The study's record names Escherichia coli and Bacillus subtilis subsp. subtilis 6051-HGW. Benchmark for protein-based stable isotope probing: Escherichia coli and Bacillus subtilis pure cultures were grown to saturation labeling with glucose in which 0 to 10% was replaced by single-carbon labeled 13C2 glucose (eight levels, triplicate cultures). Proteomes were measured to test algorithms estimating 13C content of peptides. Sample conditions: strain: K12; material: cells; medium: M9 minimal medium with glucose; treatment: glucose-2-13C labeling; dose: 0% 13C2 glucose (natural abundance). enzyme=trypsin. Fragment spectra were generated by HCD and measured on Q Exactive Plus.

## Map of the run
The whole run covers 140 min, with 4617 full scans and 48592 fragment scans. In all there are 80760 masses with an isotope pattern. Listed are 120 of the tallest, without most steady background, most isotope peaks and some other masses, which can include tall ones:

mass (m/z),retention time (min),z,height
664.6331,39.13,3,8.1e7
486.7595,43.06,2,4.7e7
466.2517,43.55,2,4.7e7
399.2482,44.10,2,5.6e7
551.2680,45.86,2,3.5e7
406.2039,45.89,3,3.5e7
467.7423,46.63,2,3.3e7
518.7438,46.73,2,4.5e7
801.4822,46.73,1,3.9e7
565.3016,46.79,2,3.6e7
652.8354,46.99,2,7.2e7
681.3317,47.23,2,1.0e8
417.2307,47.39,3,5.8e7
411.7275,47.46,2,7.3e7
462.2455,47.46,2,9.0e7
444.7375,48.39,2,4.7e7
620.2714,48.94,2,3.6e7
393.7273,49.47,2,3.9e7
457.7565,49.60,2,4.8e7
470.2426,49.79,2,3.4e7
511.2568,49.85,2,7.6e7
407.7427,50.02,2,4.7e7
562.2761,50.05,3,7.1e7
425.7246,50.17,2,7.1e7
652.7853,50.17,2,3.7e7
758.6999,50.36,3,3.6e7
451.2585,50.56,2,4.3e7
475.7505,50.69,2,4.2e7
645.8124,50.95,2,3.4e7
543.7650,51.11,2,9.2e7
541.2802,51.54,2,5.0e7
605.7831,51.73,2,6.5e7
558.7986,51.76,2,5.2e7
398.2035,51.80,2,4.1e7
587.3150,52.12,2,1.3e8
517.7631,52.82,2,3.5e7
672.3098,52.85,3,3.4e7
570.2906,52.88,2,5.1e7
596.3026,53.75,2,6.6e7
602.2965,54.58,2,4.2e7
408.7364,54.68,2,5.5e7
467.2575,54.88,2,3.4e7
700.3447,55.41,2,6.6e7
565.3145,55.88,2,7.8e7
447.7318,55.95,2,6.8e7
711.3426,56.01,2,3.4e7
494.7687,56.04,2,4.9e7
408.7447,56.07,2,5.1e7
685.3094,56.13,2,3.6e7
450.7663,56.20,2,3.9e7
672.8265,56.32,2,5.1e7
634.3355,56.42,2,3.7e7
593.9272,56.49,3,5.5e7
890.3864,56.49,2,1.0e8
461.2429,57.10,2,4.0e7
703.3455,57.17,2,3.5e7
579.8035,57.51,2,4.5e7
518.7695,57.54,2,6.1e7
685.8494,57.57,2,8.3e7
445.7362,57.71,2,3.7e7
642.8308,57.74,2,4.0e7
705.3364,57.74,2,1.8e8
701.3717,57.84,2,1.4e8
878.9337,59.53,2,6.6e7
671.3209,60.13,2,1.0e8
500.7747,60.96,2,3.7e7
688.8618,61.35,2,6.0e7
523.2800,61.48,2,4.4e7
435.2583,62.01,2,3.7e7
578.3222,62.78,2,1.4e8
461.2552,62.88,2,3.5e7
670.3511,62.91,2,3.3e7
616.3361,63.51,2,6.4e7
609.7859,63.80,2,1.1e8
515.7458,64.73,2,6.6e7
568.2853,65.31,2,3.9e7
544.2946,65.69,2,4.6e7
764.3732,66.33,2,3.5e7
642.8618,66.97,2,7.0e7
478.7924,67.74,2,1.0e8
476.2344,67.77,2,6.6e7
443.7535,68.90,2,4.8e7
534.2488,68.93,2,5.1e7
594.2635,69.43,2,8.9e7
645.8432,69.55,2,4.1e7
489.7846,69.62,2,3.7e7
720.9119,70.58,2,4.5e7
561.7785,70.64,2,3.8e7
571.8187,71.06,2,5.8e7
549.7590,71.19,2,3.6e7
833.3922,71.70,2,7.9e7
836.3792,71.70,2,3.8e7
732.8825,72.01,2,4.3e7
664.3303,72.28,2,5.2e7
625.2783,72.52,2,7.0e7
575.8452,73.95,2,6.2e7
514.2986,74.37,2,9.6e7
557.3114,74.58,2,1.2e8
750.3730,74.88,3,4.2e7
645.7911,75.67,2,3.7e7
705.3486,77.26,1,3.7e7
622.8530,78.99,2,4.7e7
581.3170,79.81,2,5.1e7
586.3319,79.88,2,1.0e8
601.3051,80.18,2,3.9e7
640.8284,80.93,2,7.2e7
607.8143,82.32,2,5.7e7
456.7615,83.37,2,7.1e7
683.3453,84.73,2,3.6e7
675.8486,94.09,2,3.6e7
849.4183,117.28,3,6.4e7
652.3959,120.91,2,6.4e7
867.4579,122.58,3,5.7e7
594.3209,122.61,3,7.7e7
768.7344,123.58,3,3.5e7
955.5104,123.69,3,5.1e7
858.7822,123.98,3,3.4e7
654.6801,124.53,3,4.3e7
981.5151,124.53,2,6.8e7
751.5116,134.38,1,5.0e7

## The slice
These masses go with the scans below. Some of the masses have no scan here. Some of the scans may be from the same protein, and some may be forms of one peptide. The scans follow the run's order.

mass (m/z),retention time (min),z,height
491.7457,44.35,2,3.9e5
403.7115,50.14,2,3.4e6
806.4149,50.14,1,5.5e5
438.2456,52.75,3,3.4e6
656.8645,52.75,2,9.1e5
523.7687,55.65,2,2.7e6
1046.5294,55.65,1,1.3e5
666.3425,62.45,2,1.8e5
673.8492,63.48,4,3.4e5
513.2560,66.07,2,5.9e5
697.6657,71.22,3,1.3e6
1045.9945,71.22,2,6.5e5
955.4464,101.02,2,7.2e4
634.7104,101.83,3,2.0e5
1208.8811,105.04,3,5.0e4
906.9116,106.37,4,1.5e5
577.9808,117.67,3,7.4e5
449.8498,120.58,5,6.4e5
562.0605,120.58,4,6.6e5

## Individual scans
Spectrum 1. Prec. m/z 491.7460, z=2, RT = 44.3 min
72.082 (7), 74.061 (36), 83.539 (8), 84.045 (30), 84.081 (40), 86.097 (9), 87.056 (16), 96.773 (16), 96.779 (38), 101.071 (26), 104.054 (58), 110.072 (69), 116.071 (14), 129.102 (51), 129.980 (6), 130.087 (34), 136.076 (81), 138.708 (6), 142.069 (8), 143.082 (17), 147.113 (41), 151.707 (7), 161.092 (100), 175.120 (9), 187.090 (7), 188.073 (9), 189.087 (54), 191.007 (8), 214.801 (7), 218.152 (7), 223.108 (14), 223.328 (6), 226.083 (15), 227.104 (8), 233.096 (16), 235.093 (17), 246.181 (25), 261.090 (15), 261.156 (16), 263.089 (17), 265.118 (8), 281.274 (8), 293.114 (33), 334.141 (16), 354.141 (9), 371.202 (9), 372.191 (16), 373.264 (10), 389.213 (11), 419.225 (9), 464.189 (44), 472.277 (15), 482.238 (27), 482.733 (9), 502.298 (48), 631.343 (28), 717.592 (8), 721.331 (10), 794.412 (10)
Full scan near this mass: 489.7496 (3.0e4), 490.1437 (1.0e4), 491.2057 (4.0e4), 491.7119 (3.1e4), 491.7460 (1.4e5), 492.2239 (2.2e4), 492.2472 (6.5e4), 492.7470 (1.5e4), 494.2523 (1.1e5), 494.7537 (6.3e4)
Match: TSYEIQNK
Match confidence: 99%
Alternatives: none found
Protein: Lipopolysaccharide export system protein LptC (lptC, P0ADW1)
Ion assignments:
72.082 7 unassigned
74.061 36 a1
83.539 8 unassigned
84.045 30 imm E-H2O
84.081 40 imm K-NH3
86.097 9 imm L/I
87.056 16 imm N
96.773 16 unassigned
96.779 38 unassigned
101.071 26 imm Q
104.054 58 unassigned
110.072 69 unassigned
116.071 14 unassigned
129.102 51 y1-H2O
129.980 6 unassigned
130.087 34 y1-NH3
136.076 81 imm Y
138.708 6 unassigned
142.069 8 unassigned
143.082 17 unassigned
147.113 41 y1
151.707 7 unassigned
161.092 100 a2
175.120 9 unassigned
187.090 7 unassigned
188.073 9 unassigned
189.087 54 b2
191.007 8 unassigned
214.801 7 unassigned
218.152 7 unassigned
223.108 14 unassigned
223.328 6 unassigned
226.083 15 unassigned
227.104 8 unassigned
233.096 16 unassigned
235.093 17 unassigned
246.181 25 unassigned
261.090 15 unassigned
261.156 16 y2
263.089 17 unassigned
265.118 8 unassigned
281.274 8 unassigned
293.114 33 unassigned
334.141 16 b3-H2O
354.141 9 unassigned
371.202 9 y3-H2O
372.191 16 y3-NH3
373.264 10 unassigned
389.213 11 y3
419.225 9 unassigned
464.189 44 unassigned
472.277 15 unassigned
482.238 27 unassigned
482.733 9 p-H2O++
502.298 48 y4
631.343 28 y5
717.592 8 unassigned
721.331 10 unassigned
794.412 10 y6

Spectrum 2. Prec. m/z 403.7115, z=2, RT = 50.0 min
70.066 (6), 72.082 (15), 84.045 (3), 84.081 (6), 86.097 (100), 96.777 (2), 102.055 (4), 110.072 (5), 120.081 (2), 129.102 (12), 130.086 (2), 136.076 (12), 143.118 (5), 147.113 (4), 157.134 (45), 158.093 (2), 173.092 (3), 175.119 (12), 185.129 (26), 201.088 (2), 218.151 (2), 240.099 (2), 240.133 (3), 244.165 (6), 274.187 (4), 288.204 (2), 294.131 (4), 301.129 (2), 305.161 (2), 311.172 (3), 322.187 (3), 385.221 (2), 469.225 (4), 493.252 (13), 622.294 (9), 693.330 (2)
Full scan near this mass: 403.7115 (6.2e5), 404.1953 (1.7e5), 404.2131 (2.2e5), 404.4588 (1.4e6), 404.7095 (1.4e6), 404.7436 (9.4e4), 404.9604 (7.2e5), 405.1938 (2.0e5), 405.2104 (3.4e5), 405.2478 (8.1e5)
Match: LAEGNFR
Match confidence: 99%
Alternatives: none found
Protein: Protein TraV (traV, P41069)
Ion assignments:
70.066 6 unassigned
72.082 15 unassigned
84.045 3 imm E-H2O
84.081 6 unassigned
86.097 100 imm L/I
96.777 2 unassigned
102.055 4 imm E
110.072 5 unassigned
120.081 2 imm F
129.102 12 unassigned
130.086 2 unassigned
136.076 12 unassigned
143.118 5 unassigned
147.113 4 unassigned
157.134 45 a2
158.093 2 y1-NH3
173.092 3 internal AE-CO
175.119 12 y1
185.129 26 b2
201.088 2 internal AE
218.151 2 unassigned
240.099 2 unassigned
240.133 3 unassigned
244.165 6 unassigned
274.187 4 unassigned
288.204 2 unassigned
294.131 4 unassigned
301.129 2 unassigned
305.161 2 y2-NH3
311.172 3 unassigned
322.187 3 y2
385.221 2 unassigned
469.225 4 unassigned
493.252 13 y4
622.294 9 y5
693.330 2 y6

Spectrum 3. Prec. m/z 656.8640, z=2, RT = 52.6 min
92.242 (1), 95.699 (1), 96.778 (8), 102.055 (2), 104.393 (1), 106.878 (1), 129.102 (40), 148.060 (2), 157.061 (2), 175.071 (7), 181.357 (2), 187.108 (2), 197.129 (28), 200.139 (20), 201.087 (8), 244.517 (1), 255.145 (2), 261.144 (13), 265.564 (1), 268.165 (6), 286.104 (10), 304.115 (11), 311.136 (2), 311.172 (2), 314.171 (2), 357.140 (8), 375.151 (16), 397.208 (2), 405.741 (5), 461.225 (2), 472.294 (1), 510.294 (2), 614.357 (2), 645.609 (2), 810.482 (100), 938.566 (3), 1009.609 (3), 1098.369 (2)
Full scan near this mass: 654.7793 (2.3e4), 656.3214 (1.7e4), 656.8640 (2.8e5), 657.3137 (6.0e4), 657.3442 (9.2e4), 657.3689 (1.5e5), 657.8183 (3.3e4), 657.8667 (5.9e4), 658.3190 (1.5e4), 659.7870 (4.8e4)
Match: SSEAKPVAASLPR
Match confidence: 99%
Alternatives: none found
Protein: Protein TraV (traV, P41069)
Ion assignments:
92.242 1 unassigned
95.699 1 unassigned
96.778 8 unassigned
102.055 2 imm E
104.393 1 unassigned
106.878 1 unassigned
129.102 40 unassigned
148.060 2 unassigned
157.061 2 b2-H2O
175.071 7 b2
181.357 2 unassigned
187.108 2 unassigned
197.129 28 internal PV
200.139 20 internal AK
201.087 8 internal EA
244.517 1 unassigned
255.145 2 y2-NH3
261.144 13 unassigned
265.564 1 unassigned
268.165 6 internal PVA
286.104 10 b3-H2O
304.115 11 b3
311.136 2 unassigned
311.172 2 unassigned
314.171 2 unassigned
357.140 8 b4-H2O
375.151 16 b4
397.208 2 unassigned
405.741 5 y8++
461.225 2 unassigned
472.294 1 y4
510.294 2 unassigned
614.357 2 y6
645.609 2 unassigned
810.482 100 y8
938.566 3 y9
1009.609 3 y10
1098.369 2 unassigned

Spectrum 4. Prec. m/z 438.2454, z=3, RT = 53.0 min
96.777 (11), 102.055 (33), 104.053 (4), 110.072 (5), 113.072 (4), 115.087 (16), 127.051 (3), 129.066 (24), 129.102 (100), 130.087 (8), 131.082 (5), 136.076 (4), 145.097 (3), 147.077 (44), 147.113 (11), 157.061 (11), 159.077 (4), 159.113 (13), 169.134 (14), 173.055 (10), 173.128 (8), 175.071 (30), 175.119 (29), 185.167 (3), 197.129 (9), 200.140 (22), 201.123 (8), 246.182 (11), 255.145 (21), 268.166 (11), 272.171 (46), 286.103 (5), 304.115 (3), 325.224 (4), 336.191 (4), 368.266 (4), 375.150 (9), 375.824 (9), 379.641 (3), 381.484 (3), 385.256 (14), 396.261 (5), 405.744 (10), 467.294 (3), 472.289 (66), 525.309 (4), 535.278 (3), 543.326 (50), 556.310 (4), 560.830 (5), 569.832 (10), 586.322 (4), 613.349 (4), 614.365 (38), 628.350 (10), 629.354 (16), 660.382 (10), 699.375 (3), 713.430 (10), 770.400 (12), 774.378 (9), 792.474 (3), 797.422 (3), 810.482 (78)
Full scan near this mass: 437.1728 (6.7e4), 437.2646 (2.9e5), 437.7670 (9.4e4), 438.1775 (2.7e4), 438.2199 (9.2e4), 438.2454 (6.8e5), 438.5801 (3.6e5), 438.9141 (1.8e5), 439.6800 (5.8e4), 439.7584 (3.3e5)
Same neutral mass as scan 3, at another charge and at about the same time. Recurring here: that scan's b2, b3, b4, y4, y6, y8 and y8++.
Match: SSEAKPVAASLPR
Match confidence: 99%
Alternatives: none found
Protein: Protein TraV (traV, P41069)
Ion assignments:
96.777 11 unassigned
102.055 33 imm E
104.053 4 unassigned
110.072 5 unassigned
113.072 4 unassigned
115.087 16 unassigned
127.051 3 unassigned
129.066 24 unassigned
129.102 100 unassigned
130.087 8 unassigned
131.082 5 internal AS-CO
136.076 4 unassigned
145.097 3 unassigned
147.077 44 a2
147.113 11 unassigned
157.061 11 b2-H2O
159.077 4 internal AS
159.113 13 unassigned
169.134 14 internal PV-CO
173.055 10 unassigned
173.128 8 internal SL-CO
175.071 30 b2
175.119 29 y1
185.167 3 unassigned
197.129 9 internal PV
200.140 22 internal AK
201.123 8 internal SL
246.182 11 unassigned
255.145 21 y2-NH3
268.166 11 internal PVA
272.171 46 y2
286.103 5 b3-H2O
304.115 3 b3
325.224 4 internal KPV
336.191 4 unassigned
368.266 4 unassigned
375.150 9 b4
375.824 9 unassigned
379.641 3 unassigned
381.484 3 unassigned
385.256 14 y3
396.261 5 internal AKPV
405.744 10 y8++
467.294 3 unassigned
472.289 66 y4
525.309 4 y5-H2O
535.278 3 unassigned
543.326 50 y5
556.310 4 unassigned
560.830 5 y11-H2O++
569.832 10 y11++
586.322 4 unassigned
613.349 4 y12++
614.365 38 y6
628.350 10 unassigned
629.354 16 unassigned
660.382 10 unassigned
699.375 3 b7
713.430 10 y7
770.400 12 b8
774.378 9 unassigned
792.474 3 y8-H2O
797.422 3 unassigned
810.482 78 y8

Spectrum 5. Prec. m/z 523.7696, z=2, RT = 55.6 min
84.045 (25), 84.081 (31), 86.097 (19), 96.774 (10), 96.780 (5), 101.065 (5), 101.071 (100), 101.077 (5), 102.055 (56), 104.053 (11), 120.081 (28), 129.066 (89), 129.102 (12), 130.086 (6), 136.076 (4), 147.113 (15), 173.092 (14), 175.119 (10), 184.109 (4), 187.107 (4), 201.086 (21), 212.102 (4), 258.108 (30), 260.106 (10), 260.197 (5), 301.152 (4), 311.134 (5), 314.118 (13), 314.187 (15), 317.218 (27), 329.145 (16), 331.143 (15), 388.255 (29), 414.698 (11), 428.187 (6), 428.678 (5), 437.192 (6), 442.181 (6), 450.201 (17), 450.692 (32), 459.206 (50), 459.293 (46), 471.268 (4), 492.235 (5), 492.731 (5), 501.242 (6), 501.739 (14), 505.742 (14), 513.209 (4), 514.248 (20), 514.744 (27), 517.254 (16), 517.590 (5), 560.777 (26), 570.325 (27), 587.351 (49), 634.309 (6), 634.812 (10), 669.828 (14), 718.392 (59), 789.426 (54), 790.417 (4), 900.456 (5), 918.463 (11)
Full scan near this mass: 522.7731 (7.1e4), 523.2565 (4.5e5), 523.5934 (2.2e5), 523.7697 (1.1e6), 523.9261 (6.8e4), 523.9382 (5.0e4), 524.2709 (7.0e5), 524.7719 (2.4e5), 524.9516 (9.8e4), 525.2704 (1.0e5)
Match: GAEAMQAAGLK
Match confidence: 99%
Alternatives: none found
Protein: Periplasmic chaperone PpiD (ppiD, P0ADY1)
Ion assignments:
84.045 25 imm E-H2O
84.081 31 imm K-NH3
86.097 19 imm L/I
96.774 10 unassigned
96.780 5 unassigned
101.065 5 unassigned
101.071 100 a2
101.077 5 unassigned
102.055 56 imm E
104.053 11 imm M
120.081 28 unassigned
129.066 89 b2
129.102 12 y1-H2O
130.086 6 y1-NH3
136.076 4 unassigned
147.113 15 y1
173.092 14 internal AE-CO
175.119 10 unassigned
184.109 4 unassigned
187.107 4 unassigned
201.086 21 internal AE
212.102 4 unassigned
258.108 30 b3
260.106 10 internal MQ
260.197 5 y2
301.152 4 a4
311.134 5 b4-H2O
314.118 13 unassigned
314.187 15 unassigned
317.218 27 y3
329.145 16 b4
331.143 15 internal AMQ
388.255 29 y4
414.698 11 unassigned
428.187 6 unassigned
428.678 5 unassigned
437.192 6 unassigned
442.181 6 unassigned
450.201 17 unassigned
450.692 32 unassigned
459.206 50 unassigned
459.293 46 y5
471.268 4 unassigned
492.235 5 unassigned
492.731 5 unassigned
501.242 6 unassigned
501.739 14 unassigned
505.742 14 unassigned
513.209 4 unassigned
514.248 20 unassigned
514.744 27 unassigned
517.254 16 unassigned
517.590 5 unassigned
560.777 26 unassigned
570.325 27 y6-NH3
587.351 49 y6
634.309 6 unassigned
634.812 10 unassigned
669.828 14 unassigned
718.392 59 y7
789.426 54 y8
790.417 4 unassigned
900.456 5 y9-H2O
918.463 11 y9

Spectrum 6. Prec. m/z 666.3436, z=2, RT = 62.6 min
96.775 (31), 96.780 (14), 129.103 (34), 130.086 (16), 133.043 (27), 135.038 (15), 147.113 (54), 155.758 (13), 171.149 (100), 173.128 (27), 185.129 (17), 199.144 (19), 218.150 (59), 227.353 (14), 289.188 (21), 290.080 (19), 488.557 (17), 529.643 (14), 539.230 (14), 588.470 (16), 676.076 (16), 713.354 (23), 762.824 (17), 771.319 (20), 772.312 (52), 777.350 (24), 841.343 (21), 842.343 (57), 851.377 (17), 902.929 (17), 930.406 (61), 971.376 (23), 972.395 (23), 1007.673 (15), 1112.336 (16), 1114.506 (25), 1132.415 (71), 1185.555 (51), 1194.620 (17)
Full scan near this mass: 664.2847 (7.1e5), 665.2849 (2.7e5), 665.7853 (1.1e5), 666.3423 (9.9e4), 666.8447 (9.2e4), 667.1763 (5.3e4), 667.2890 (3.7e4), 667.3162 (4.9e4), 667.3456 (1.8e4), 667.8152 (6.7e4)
Match: SLDEVRDDIAAK
Match confidence: 55%
Alternatives: none found
Protein: Periplasmic chaperone PpiD (ppiD, P0ADY1), if the peptide is right
Ion assignments:
96.775 31 unassigned
96.780 14 unassigned
129.103 34 y1-H2O
130.086 16 y1-NH3
133.043 27 unassigned
135.038 15 unassigned
147.113 54 y1
155.758 13 unassigned
171.149 100 unassigned
173.128 27 a2
185.129 17 unassigned
199.144 19 unassigned
218.150 59 y2
227.353 14 unassigned
289.188 21 y3
290.080 19 unassigned
488.557 17 unassigned
529.643 14 unassigned
539.230 14 unassigned
588.470 16 unassigned
676.076 16 unassigned
713.354 23 unassigned
762.824 17 unassigned
771.319 20 unassigned
772.312 52 unassigned
777.350 24 unassigned
841.343 21 unassigned
842.343 57 unassigned
851.377 17 unassigned
902.929 17 unassigned
930.406 61 b8
971.376 23 unassigned
972.395 23 unassigned
1007.673 15 unassigned
1112.336 16 unassigned
1114.506 25 unassigned
1132.415 71 unassigned
1185.555 51 b11
1194.620 17 unassigned

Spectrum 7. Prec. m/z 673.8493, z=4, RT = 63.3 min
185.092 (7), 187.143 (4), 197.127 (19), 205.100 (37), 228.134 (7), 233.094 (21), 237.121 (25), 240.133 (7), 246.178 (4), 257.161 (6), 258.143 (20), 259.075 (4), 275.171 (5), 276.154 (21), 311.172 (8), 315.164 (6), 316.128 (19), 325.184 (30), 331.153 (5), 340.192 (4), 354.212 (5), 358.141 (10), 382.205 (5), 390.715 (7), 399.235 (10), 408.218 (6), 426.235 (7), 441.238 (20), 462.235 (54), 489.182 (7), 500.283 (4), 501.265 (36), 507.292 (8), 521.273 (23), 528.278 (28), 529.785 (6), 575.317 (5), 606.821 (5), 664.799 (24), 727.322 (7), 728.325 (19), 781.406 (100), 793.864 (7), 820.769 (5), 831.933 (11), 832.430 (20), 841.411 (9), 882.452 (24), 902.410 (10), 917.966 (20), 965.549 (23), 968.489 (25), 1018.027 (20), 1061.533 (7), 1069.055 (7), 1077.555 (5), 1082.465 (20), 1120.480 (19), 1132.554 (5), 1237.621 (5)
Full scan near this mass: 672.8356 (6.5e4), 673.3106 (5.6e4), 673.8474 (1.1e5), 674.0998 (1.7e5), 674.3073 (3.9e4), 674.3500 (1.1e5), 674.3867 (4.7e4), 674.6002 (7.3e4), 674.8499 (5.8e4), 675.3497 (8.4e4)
Match: TMPVQTVTATTPSGSRPAVTAHPEQK
Match confidence: 90%
Alternatives: none found
Protein: Protein TraV (traV, P41069)
Ion assignments:
185.092 7 internal PS
187.143 4 unassigned
197.127 19 internal PV
205.100 37 a2
228.134 7 internal VQ
233.094 21 b2
237.121 25 y6+++
240.133 7 unassigned
246.178 4 unassigned
257.161 6 y2-H2O
258.143 20 y2-NH3
259.075 4 unassigned
275.171 5 y2
276.154 21 unassigned
311.172 8 unassigned
315.164 6 unassigned
316.128 19 unassigned
325.184 30 internal PVQ
331.153 5 unassigned
340.192 4 unassigned
354.212 5 unassigned
358.141 10 unassigned
382.205 5 unassigned
390.715 7 unassigned
399.235 10 unassigned
408.218 6 unassigned
426.235 7 internal PVQT
441.238 20 unassigned
462.235 54 unassigned
489.182 7 unassigned
500.283 4 unassigned
501.265 36 y4
507.292 8 unassigned
521.273 23 y15+++
528.278 28 unassigned
529.785 6 unassigned
575.317 5 unassigned
606.821 5 unassigned
664.799 24 unassigned
727.322 7 unassigned
728.325 19 unassigned
781.406 100 y15++
793.864 7 unassigned
820.769 5 y24+++
831.933 11 y16++
832.430 20 y16++ isotope
841.411 9 b8-NH3
882.452 24 y17++
902.410 10 unassigned
917.966 20 y18++
965.549 23 unassigned
968.489 25 y19++
1018.027 20 y20++
1061.533 7 unassigned
1069.055 7 unassigned
1077.555 5 y10
1082.465 20 unassigned
1120.480 19 unassigned
1132.554 5 unassigned
1237.621 5 unassigned

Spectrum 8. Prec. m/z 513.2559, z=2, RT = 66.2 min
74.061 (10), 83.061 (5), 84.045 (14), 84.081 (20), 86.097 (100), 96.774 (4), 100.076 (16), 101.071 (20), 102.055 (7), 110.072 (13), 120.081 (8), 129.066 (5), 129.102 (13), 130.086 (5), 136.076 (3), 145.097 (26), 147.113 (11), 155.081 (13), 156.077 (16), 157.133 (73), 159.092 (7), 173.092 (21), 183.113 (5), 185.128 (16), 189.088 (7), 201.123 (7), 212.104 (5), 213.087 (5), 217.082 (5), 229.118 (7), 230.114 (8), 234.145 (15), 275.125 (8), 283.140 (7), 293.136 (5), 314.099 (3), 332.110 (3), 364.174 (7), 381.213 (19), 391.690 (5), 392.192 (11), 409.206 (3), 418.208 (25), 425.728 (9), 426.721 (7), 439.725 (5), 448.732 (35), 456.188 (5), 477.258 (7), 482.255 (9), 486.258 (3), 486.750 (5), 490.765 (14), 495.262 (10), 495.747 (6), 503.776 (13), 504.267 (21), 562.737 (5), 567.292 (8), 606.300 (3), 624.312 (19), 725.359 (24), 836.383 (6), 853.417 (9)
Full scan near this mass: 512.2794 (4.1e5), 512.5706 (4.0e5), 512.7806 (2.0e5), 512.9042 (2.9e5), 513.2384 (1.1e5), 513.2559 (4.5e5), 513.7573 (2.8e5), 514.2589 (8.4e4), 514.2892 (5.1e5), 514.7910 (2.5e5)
Match: ATQTGWFSK
Match confidence: 99%
Alternatives: none found
Protein: Periplasmic chaperone PpiD (ppiD, P0ADY1)
Ion assignments:
74.061 10 imm T
83.061 5 unassigned
84.045 14 imm Q-NH3
84.081 20 imm K-NH3
86.097 100 unassigned
96.774 4 unassigned
100.076 16 unassigned
101.071 20 imm Q
102.055 7 unassigned
110.072 13 unassigned
120.081 8 imm F
129.066 5 unassigned
129.102 13 y1-H2O
130.086 5 y1-NH3
136.076 3 unassigned
145.097 26 a2
147.113 11 y1
155.081 13 b2-H2O
156.077 16 unassigned
157.133 73 unassigned
159.092 7 imm W
173.092 21 b2
183.113 5 unassigned
185.128 16 unassigned
189.088 7 unassigned
201.123 7 unassigned
212.104 5 unassigned
213.087 5 unassigned
217.082 5 unassigned
229.118 7 unassigned
230.114 8 unassigned
234.145 15 y2
275.125 8 unassigned
283.140 7 b3-H2O
293.136 5 unassigned
314.099 3 unassigned
332.110 3 unassigned
364.174 7 unassigned
381.213 19 y3
391.690 5 unassigned
392.192 11 unassigned
409.206 3 unassigned
418.208 25 y7-H2O++
425.728 9 unassigned
426.721 7 unassigned
439.725 5 unassigned
448.732 35 unassigned
456.188 5 unassigned
477.258 7 unassigned
482.255 9 unassigned
486.258 3 unassigned
486.750 5 unassigned
490.765 14 unassigned
495.262 10 unassigned
495.747 6 unassigned
503.776 13 unassigned
504.267 21 unassigned
562.737 5 unassigned
567.292 8 y4
606.300 3 y5-H2O
624.312 19 y5
725.359 24 y6
836.383 6 unassigned
853.417 9 y7

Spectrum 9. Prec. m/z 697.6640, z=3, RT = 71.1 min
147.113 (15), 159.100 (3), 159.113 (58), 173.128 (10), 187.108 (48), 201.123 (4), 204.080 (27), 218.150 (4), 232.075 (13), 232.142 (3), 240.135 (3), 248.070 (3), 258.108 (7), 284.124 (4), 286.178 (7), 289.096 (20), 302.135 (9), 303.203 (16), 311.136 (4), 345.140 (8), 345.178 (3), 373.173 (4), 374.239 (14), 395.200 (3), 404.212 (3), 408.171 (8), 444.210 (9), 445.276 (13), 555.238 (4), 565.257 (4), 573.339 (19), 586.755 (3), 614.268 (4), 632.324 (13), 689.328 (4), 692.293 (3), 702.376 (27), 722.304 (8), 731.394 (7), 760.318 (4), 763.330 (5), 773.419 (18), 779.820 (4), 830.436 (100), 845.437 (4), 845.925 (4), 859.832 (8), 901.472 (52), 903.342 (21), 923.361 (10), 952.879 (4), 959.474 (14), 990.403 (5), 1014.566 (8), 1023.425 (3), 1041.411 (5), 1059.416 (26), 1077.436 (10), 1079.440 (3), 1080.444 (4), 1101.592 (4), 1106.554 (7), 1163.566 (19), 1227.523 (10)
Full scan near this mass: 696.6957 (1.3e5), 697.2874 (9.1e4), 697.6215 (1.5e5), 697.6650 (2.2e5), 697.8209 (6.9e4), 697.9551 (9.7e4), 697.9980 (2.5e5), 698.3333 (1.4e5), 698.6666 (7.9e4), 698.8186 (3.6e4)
Match: VSDAASNDTESLAGAEQAAGVK
Match confidence: 99%
Alternatives: none found
Protein: Periplasmic chaperone PpiD (ppiD, P0ADY1)
Ion assignments:
147.113 15 y1
159.100 3 unassigned
159.113 58 a2
173.128 10 internal SL-CO
187.108 48 b2
201.123 4 internal SL
204.080 27 unassigned
218.150 4 unassigned
232.075 13 unassigned
232.142 3 unassigned
240.135 3 unassigned
248.070 3 unassigned
258.108 7 internal EQ
284.124 4 b3-H2O
286.178 7 y3-NH3
289.096 20 unassigned
302.135 9 b3
303.203 16 y3
311.136 4 unassigned
345.140 8 internal SDAA
345.178 3 a4
373.173 4 b4
374.239 14 y4
395.200 3 unassigned
404.212 3 unassigned
408.171 8 unassigned
444.210 9 b5
445.276 13 y5
555.238 4 unassigned
565.257 4 unassigned
573.339 19 y6
586.755 3 unassigned
614.268 4 unassigned
632.324 13 unassigned
689.328 4 unassigned
692.293 3 unassigned
702.376 27 y7
722.304 8 unassigned
731.394 7 unassigned
760.318 4 b8
763.330 5 unassigned
773.419 18 y8
779.820 4 unassigned
830.436 100 y9
845.437 4 unassigned
845.925 4 unassigned
859.832 8 unassigned
901.472 52 y10
903.342 21 unassigned
923.361 10 unassigned
952.879 4 unassigned
959.474 14 unassigned
990.403 5 b10
1014.566 8 y11
1023.425 3 unassigned
1041.411 5 unassigned
1059.416 26 b11-H2O
1077.436 10 b11
1079.440 3 unassigned
1080.444 4 unassigned
1101.592 4 y12
1106.554 7 unassigned
1163.566 19 unassigned
1227.523 10 unassigned
Probably co-isolated: C[Carbamidomethyl]AGFNNVDLDAAK [z=2] - y2 = 218.150; b2 = 232.075; b3 = 289.096; y4 = 404.212; y6 = 632.324; y7 = 731.394; y8 = 845.437; y9 = 959.474; y10 = 1106.554; y11 = 1163.566

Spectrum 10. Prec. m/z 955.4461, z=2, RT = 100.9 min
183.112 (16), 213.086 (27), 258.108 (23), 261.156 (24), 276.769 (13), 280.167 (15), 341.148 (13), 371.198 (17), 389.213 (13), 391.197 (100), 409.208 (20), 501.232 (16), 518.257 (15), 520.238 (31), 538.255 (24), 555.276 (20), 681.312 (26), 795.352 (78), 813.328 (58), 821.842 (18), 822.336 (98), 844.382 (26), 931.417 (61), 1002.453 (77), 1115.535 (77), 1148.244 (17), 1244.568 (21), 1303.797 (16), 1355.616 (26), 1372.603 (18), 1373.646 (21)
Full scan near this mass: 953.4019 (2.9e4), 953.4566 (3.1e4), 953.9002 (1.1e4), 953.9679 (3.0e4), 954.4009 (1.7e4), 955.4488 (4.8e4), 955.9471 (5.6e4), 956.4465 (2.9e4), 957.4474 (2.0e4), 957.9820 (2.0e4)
Match: [Gln->pyro-Glu]-QPVTEQEIASYYEQNK
Match confidence: 99%
Alternatives: none found
Protein: Periplasmic chaperone PpiD (ppiD, P0ADY1)
Ion assignments:
183.112 16 unassigned
213.086 27 unassigned
258.108 23 internal EQ
261.156 24 y2
276.769 13 unassigned
280.167 15 a3
341.148 13 unassigned
371.198 17 unassigned
389.213 13 y3
391.197 100 b4-H2O
409.208 20 b4
501.232 16 y4-NH3
518.257 15 y4
520.238 31 b5-H2O
538.255 24 b5
555.276 20 internal PVTEQ
681.312 26 y5
795.352 78 b7
813.328 58 unassigned
821.842 18 unassigned
822.336 98 unassigned
844.382 26 y6
931.417 61 y7
1002.453 77 y8
1115.535 77 y9
1148.244 17 unassigned
1244.568 21 y10
1303.797 16 unassigned
1355.616 26 y11-NH3
1372.603 18 unassigned
1373.646 21 unassigned

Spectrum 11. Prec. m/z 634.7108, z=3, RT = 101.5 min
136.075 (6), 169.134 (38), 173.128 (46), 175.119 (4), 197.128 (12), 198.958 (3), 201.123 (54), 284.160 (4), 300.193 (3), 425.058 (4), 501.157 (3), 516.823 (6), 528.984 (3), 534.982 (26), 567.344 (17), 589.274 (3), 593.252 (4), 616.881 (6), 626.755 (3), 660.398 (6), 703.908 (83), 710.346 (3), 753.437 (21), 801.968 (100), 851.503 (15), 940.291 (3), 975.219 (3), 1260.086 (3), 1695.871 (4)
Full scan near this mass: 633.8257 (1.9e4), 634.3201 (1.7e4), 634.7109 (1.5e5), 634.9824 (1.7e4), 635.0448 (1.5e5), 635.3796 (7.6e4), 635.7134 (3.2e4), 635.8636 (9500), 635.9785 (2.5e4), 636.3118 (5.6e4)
Match: TVVPVSSVTPVTPPRPLR
Match confidence: 99%
Alternatives: none found
Protein: Protein TraV (traV, P41069)
Ion assignments:
136.075 6 unassigned
169.134 38 internal VP-CO
173.128 46 a2
175.119 4 y1
197.128 12 internal VP
198.958 3 unassigned
201.123 54 b2
284.160 4 internal PVS
300.193 3 b3
425.058 4 unassigned
501.157 3 unassigned
516.823 6 y9++
528.984 3 unassigned
534.982 26 y15+++
567.344 17 y10++
589.274 3 unassigned
593.252 4 unassigned
616.881 6 y11++
626.755 3 unassigned
660.398 6 y12++
703.908 83 y13++
710.346 3 unassigned
753.437 21 y14++
801.968 100 y15++
851.503 15 y16++
940.291 3 unassigned
975.219 3 unassigned
1260.086 3 unassigned
1695.871 4 unassigned

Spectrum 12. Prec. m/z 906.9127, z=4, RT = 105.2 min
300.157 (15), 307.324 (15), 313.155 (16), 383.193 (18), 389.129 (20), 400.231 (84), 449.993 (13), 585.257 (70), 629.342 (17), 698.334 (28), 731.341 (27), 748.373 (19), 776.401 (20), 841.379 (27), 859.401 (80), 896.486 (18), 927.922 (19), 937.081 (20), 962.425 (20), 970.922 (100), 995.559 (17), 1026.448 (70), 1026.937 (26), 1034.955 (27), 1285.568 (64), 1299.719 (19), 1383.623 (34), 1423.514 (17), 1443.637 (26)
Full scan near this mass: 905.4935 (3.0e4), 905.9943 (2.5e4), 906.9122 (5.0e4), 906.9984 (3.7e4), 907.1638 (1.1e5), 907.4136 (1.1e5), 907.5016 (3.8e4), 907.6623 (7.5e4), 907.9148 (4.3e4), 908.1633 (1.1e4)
Match: LDAATMQQPVSDADIQSYYDQHQDQFTQPQR
Match confidence: 45%
Alternatives: LDAATMQQPVSDADLQSYYDQHQDQFTQPQR (45%)
These differ only by I and L, which have the same mass.
Protein: Periplasmic chaperone PpiD (ppiD, P0ADY1)
Ion assignments, assuming the first:
300.157 15 b3
307.324 15 unassigned
313.155 16 unassigned
383.193 18 unassigned
389.129 20 internal SDAD
400.231 84 y3
449.993 13 unassigned
585.257 70 unassigned
629.342 17 y5
698.334 28 y11-NH3++
731.341 27 b7
748.373 19 unassigned
776.401 20 y6
841.379 27 b8-H2O
859.401 80 b8
896.486 18 unassigned
927.922 19 unassigned
937.081 20 unassigned
962.425 20 y15-NH3++
970.922 100 y15++
995.559 17 unassigned
1026.448 70 y16-NH3++
1026.937 26 unassigned
1034.955 27 y16++
1285.568 64 y21++
1299.719 19 unassigned
1383.623 34 y23++
1423.514 17 unassigned
1443.637 26 b14

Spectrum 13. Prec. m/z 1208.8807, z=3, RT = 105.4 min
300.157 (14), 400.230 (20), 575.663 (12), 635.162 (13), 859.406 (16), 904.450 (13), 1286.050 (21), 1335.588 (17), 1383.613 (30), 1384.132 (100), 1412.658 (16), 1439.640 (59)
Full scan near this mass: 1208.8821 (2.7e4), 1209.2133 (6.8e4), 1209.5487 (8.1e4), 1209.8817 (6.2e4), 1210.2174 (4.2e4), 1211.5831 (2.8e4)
Match: LDAATMQQPVSDADIQSYYDQHQDQFTQPQR
Match confidence: 30%
Alternatives: LDAATMQQPVSDADLQSYYDQHQDQFTQPQR (30%)
These differ only by I and L, which have the same mass.
Protein: Periplasmic chaperone PpiD (ppiD, P0ADY1), if the peptide is right
Ion assignments, assuming the first:
300.157 14 b3
400.230 20 y3
575.663 12 unassigned
635.162 13 unassigned
859.406 16 b8
904.450 13 y7
1286.050 21 unassigned
1335.588 17 unassigned
1383.613 30 y23++
1384.132 100 unassigned
1412.658 16 y11
1439.640 59 unassigned

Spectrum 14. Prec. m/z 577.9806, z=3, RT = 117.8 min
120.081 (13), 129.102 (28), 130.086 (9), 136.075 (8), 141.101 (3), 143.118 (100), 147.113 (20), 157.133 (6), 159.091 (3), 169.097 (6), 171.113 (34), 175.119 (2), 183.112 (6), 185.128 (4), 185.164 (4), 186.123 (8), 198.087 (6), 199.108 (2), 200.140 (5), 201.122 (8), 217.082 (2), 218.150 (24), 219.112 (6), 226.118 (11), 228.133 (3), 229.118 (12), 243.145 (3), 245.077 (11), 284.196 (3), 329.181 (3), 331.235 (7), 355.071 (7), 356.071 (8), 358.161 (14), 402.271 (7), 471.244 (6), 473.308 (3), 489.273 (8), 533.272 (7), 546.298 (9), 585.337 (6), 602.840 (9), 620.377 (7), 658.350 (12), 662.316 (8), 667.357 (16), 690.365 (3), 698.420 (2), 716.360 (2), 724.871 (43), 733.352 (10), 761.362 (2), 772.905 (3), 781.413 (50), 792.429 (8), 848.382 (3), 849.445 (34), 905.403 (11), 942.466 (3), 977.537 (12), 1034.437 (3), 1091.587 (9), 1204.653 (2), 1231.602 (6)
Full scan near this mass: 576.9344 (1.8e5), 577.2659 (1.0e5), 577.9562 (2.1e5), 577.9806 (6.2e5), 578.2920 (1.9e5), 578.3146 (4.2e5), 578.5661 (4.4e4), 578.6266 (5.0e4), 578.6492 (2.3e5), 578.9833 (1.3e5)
Match: AVLDELNKGGDFAALAK
Match confidence: 99%
Alternatives: none found
Protein: Periplasmic chaperone PpiD (ppiD, P0ADY1)
Ion assignments:
120.081 13 imm F
129.102 28 y1-H2O
130.086 9 y1-NH3
136.075 8 unassigned
141.101 3 unassigned
143.118 100 a2
147.113 20 y1
157.133 6 internal AL-CO
159.091 3 unassigned
169.097 6 unassigned
171.113 34 b2
175.119 2 unassigned
183.112 6 unassigned
185.128 4 internal AL
185.164 4 unassigned
186.123 8 internal KG
198.087 6 unassigned
199.108 2 unassigned
200.140 5 y2-H2O
201.122 8 y2-NH3
217.082 2 internal DE-CO
218.150 24 y2
219.112 6 internal FA
226.118 11 unassigned
228.133 3 internal LN
229.118 12 internal LD
243.145 3 internal NK
245.077 11 internal DE
284.196 3 b3
329.181 3 unassigned
331.235 7 y3
355.071 7 unassigned
356.071 8 unassigned
358.161 14 internal LDE
402.271 7 y4
471.244 6 internal LDEL
473.308 3 y5
489.273 8 y10++
533.272 7 unassigned
546.298 9 y11++
585.337 6 unassigned
602.840 9 y12++
620.377 7 y6
658.350 12 y13-H2O++
662.316 8 unassigned
667.357 16 y13++
690.365 3 unassigned
698.420 2 unassigned
716.360 2 y14-NH3++
724.871 43 y14++
733.352 10 unassigned
761.362 2 unassigned
772.905 3 y15-NH3++
781.413 50 y15++
792.429 8 y8
848.382 3 unassigned
849.445 34 y9
905.403 11 unassigned
942.466 3 unassigned
977.537 12 y10
1034.437 3 unassigned
1091.587 9 y11
1204.653 2 unassigned
1231.602 6 unassigned

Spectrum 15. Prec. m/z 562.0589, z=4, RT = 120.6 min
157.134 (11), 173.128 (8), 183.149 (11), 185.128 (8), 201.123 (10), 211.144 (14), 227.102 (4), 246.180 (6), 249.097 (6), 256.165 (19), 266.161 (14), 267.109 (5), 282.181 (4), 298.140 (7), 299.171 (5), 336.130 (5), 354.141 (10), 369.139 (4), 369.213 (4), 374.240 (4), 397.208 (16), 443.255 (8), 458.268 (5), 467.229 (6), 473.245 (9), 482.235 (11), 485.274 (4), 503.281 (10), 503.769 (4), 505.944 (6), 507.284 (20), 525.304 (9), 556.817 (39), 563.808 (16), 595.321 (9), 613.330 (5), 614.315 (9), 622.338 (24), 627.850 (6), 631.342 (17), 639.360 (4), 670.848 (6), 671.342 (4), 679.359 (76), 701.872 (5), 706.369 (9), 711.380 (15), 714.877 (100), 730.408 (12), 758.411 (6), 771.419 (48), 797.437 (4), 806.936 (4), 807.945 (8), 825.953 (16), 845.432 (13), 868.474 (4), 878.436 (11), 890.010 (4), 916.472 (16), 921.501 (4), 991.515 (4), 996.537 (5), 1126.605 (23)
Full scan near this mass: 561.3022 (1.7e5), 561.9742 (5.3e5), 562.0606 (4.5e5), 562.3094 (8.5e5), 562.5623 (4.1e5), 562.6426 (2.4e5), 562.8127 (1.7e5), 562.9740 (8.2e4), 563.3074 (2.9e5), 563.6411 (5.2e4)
Match: ISEHKPEAVKPLADVQEQVK
Match confidence: 99%
Alternatives: none found
Protein: Periplasmic chaperone PpiD (ppiD, P0ADY1)
Ion assignments:
157.134 11 unassigned
173.128 8 a2
183.149 11 unassigned
185.128 8 unassigned
201.123 10 b2
211.144 14 unassigned
227.102 4 unassigned
246.180 6 y2
249.097 6 unassigned
256.165 19 unassigned
266.161 14 unassigned
267.109 5 unassigned
282.181 4 internal PLA
298.140 7 internal PEA
299.171 5 unassigned
336.130 5 internal SEH-H2O
354.141 10 internal SEH
369.139 4 unassigned
369.213 4 unassigned
374.240 4 y3
397.208 16 internal PEAV
443.255 8 unassigned
458.268 5 unassigned
467.229 6 b4
473.245 9 unassigned
482.235 11 internal SEHK
485.274 4 y4-H2O
503.281 10 y4
503.769 4 unassigned
505.944 6 b14+++
507.284 20 unassigned
525.304 9 internal PEAVK
556.817 39 unassigned
563.808 16 y10++
595.321 9 b5
613.330 5 y5-H2O
614.315 9 y5-NH3
622.338 24 unassigned
627.850 6 y11++
631.342 17 y5
639.360 4 y17+++
670.848 6 unassigned
671.342 4 unassigned
679.359 76 unassigned
701.872 5 unassigned
706.369 9 unassigned
711.380 15 y19+++
714.877 100 unassigned
730.408 12 y6
758.411 6 b14++
771.419 48 unassigned
797.437 4 unassigned
806.936 4 unassigned
807.945 8 b15++
825.953 16 y15++
845.432 13 y7
868.474 4 unassigned
878.436 11 unassigned
890.010 4 y16++
916.472 16 y8
921.501 4 unassigned
991.515 4 b9
996.537 5 unassigned
1126.605 23 y10

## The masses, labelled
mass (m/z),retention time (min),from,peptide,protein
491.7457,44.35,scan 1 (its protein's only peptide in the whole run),TSYEIQNK,lptC (rests on one peptide)
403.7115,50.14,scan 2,LAEGNFR,traV
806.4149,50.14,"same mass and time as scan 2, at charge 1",LAEGNFR,traV
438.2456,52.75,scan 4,SSEAKPVAASLPR,traV
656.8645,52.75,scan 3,SSEAKPVAASLPR,traV
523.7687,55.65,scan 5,GAEAMQAAGLK,ppiD
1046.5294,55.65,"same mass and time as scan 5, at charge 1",GAEAMQAAGLK,ppiD
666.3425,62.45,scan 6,SLDEVRDDIAAK (uncertain),"ppiD, if the peptide is right"
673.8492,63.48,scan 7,TMPVQTVTATTPSGSRPAVTAHPEQK,traV
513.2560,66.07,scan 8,ATQTGWFSK,ppiD
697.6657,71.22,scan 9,VSDAASNDTESLAGAEQAAGVK,ppiD
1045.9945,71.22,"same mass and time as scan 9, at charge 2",VSDAASNDTESLAGAEQAAGVK,ppiD
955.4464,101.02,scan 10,[Gln->pyro-Glu]-QPVTEQEIASYYEQNK,ppiD
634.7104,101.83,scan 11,TVVPVSSVTPVTPPRPLR,traV
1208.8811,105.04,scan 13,LDAATMQQPVSDADIQSYYDQHQDQFTQPQR (only a guess),"ppiD, if the peptide is right"
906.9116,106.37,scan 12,LDAATMQQPVSDADIQSYYDQHQDQFTQPQR (I or L uncertain),ppiD
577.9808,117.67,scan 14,AVLDELNKGGDFAALAK,ppiD
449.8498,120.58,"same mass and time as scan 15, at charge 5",ISEHKPEAVKPLADVQEQVK,ppiD
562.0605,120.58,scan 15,ISEHKPEAVKPLADVQEQVK,ppiD

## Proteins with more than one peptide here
- Scans 2, 3, 4, 7 and 11: 4 peptides of Protein TraV (traV, P41069). These scans cover residues 52-97 and 113-130 of its 171 residues.
- Scans 5, 8, 9, 10, 12, 14 and 15: 7 peptides of Periplasmic chaperone PpiD (ppiD, P0ADY1). These scans cover residues 207-222, 238-268, 284-300, 391-421, 468-487 and 515-525 of its 623 residues. Scans 6 and 13 may belong here too.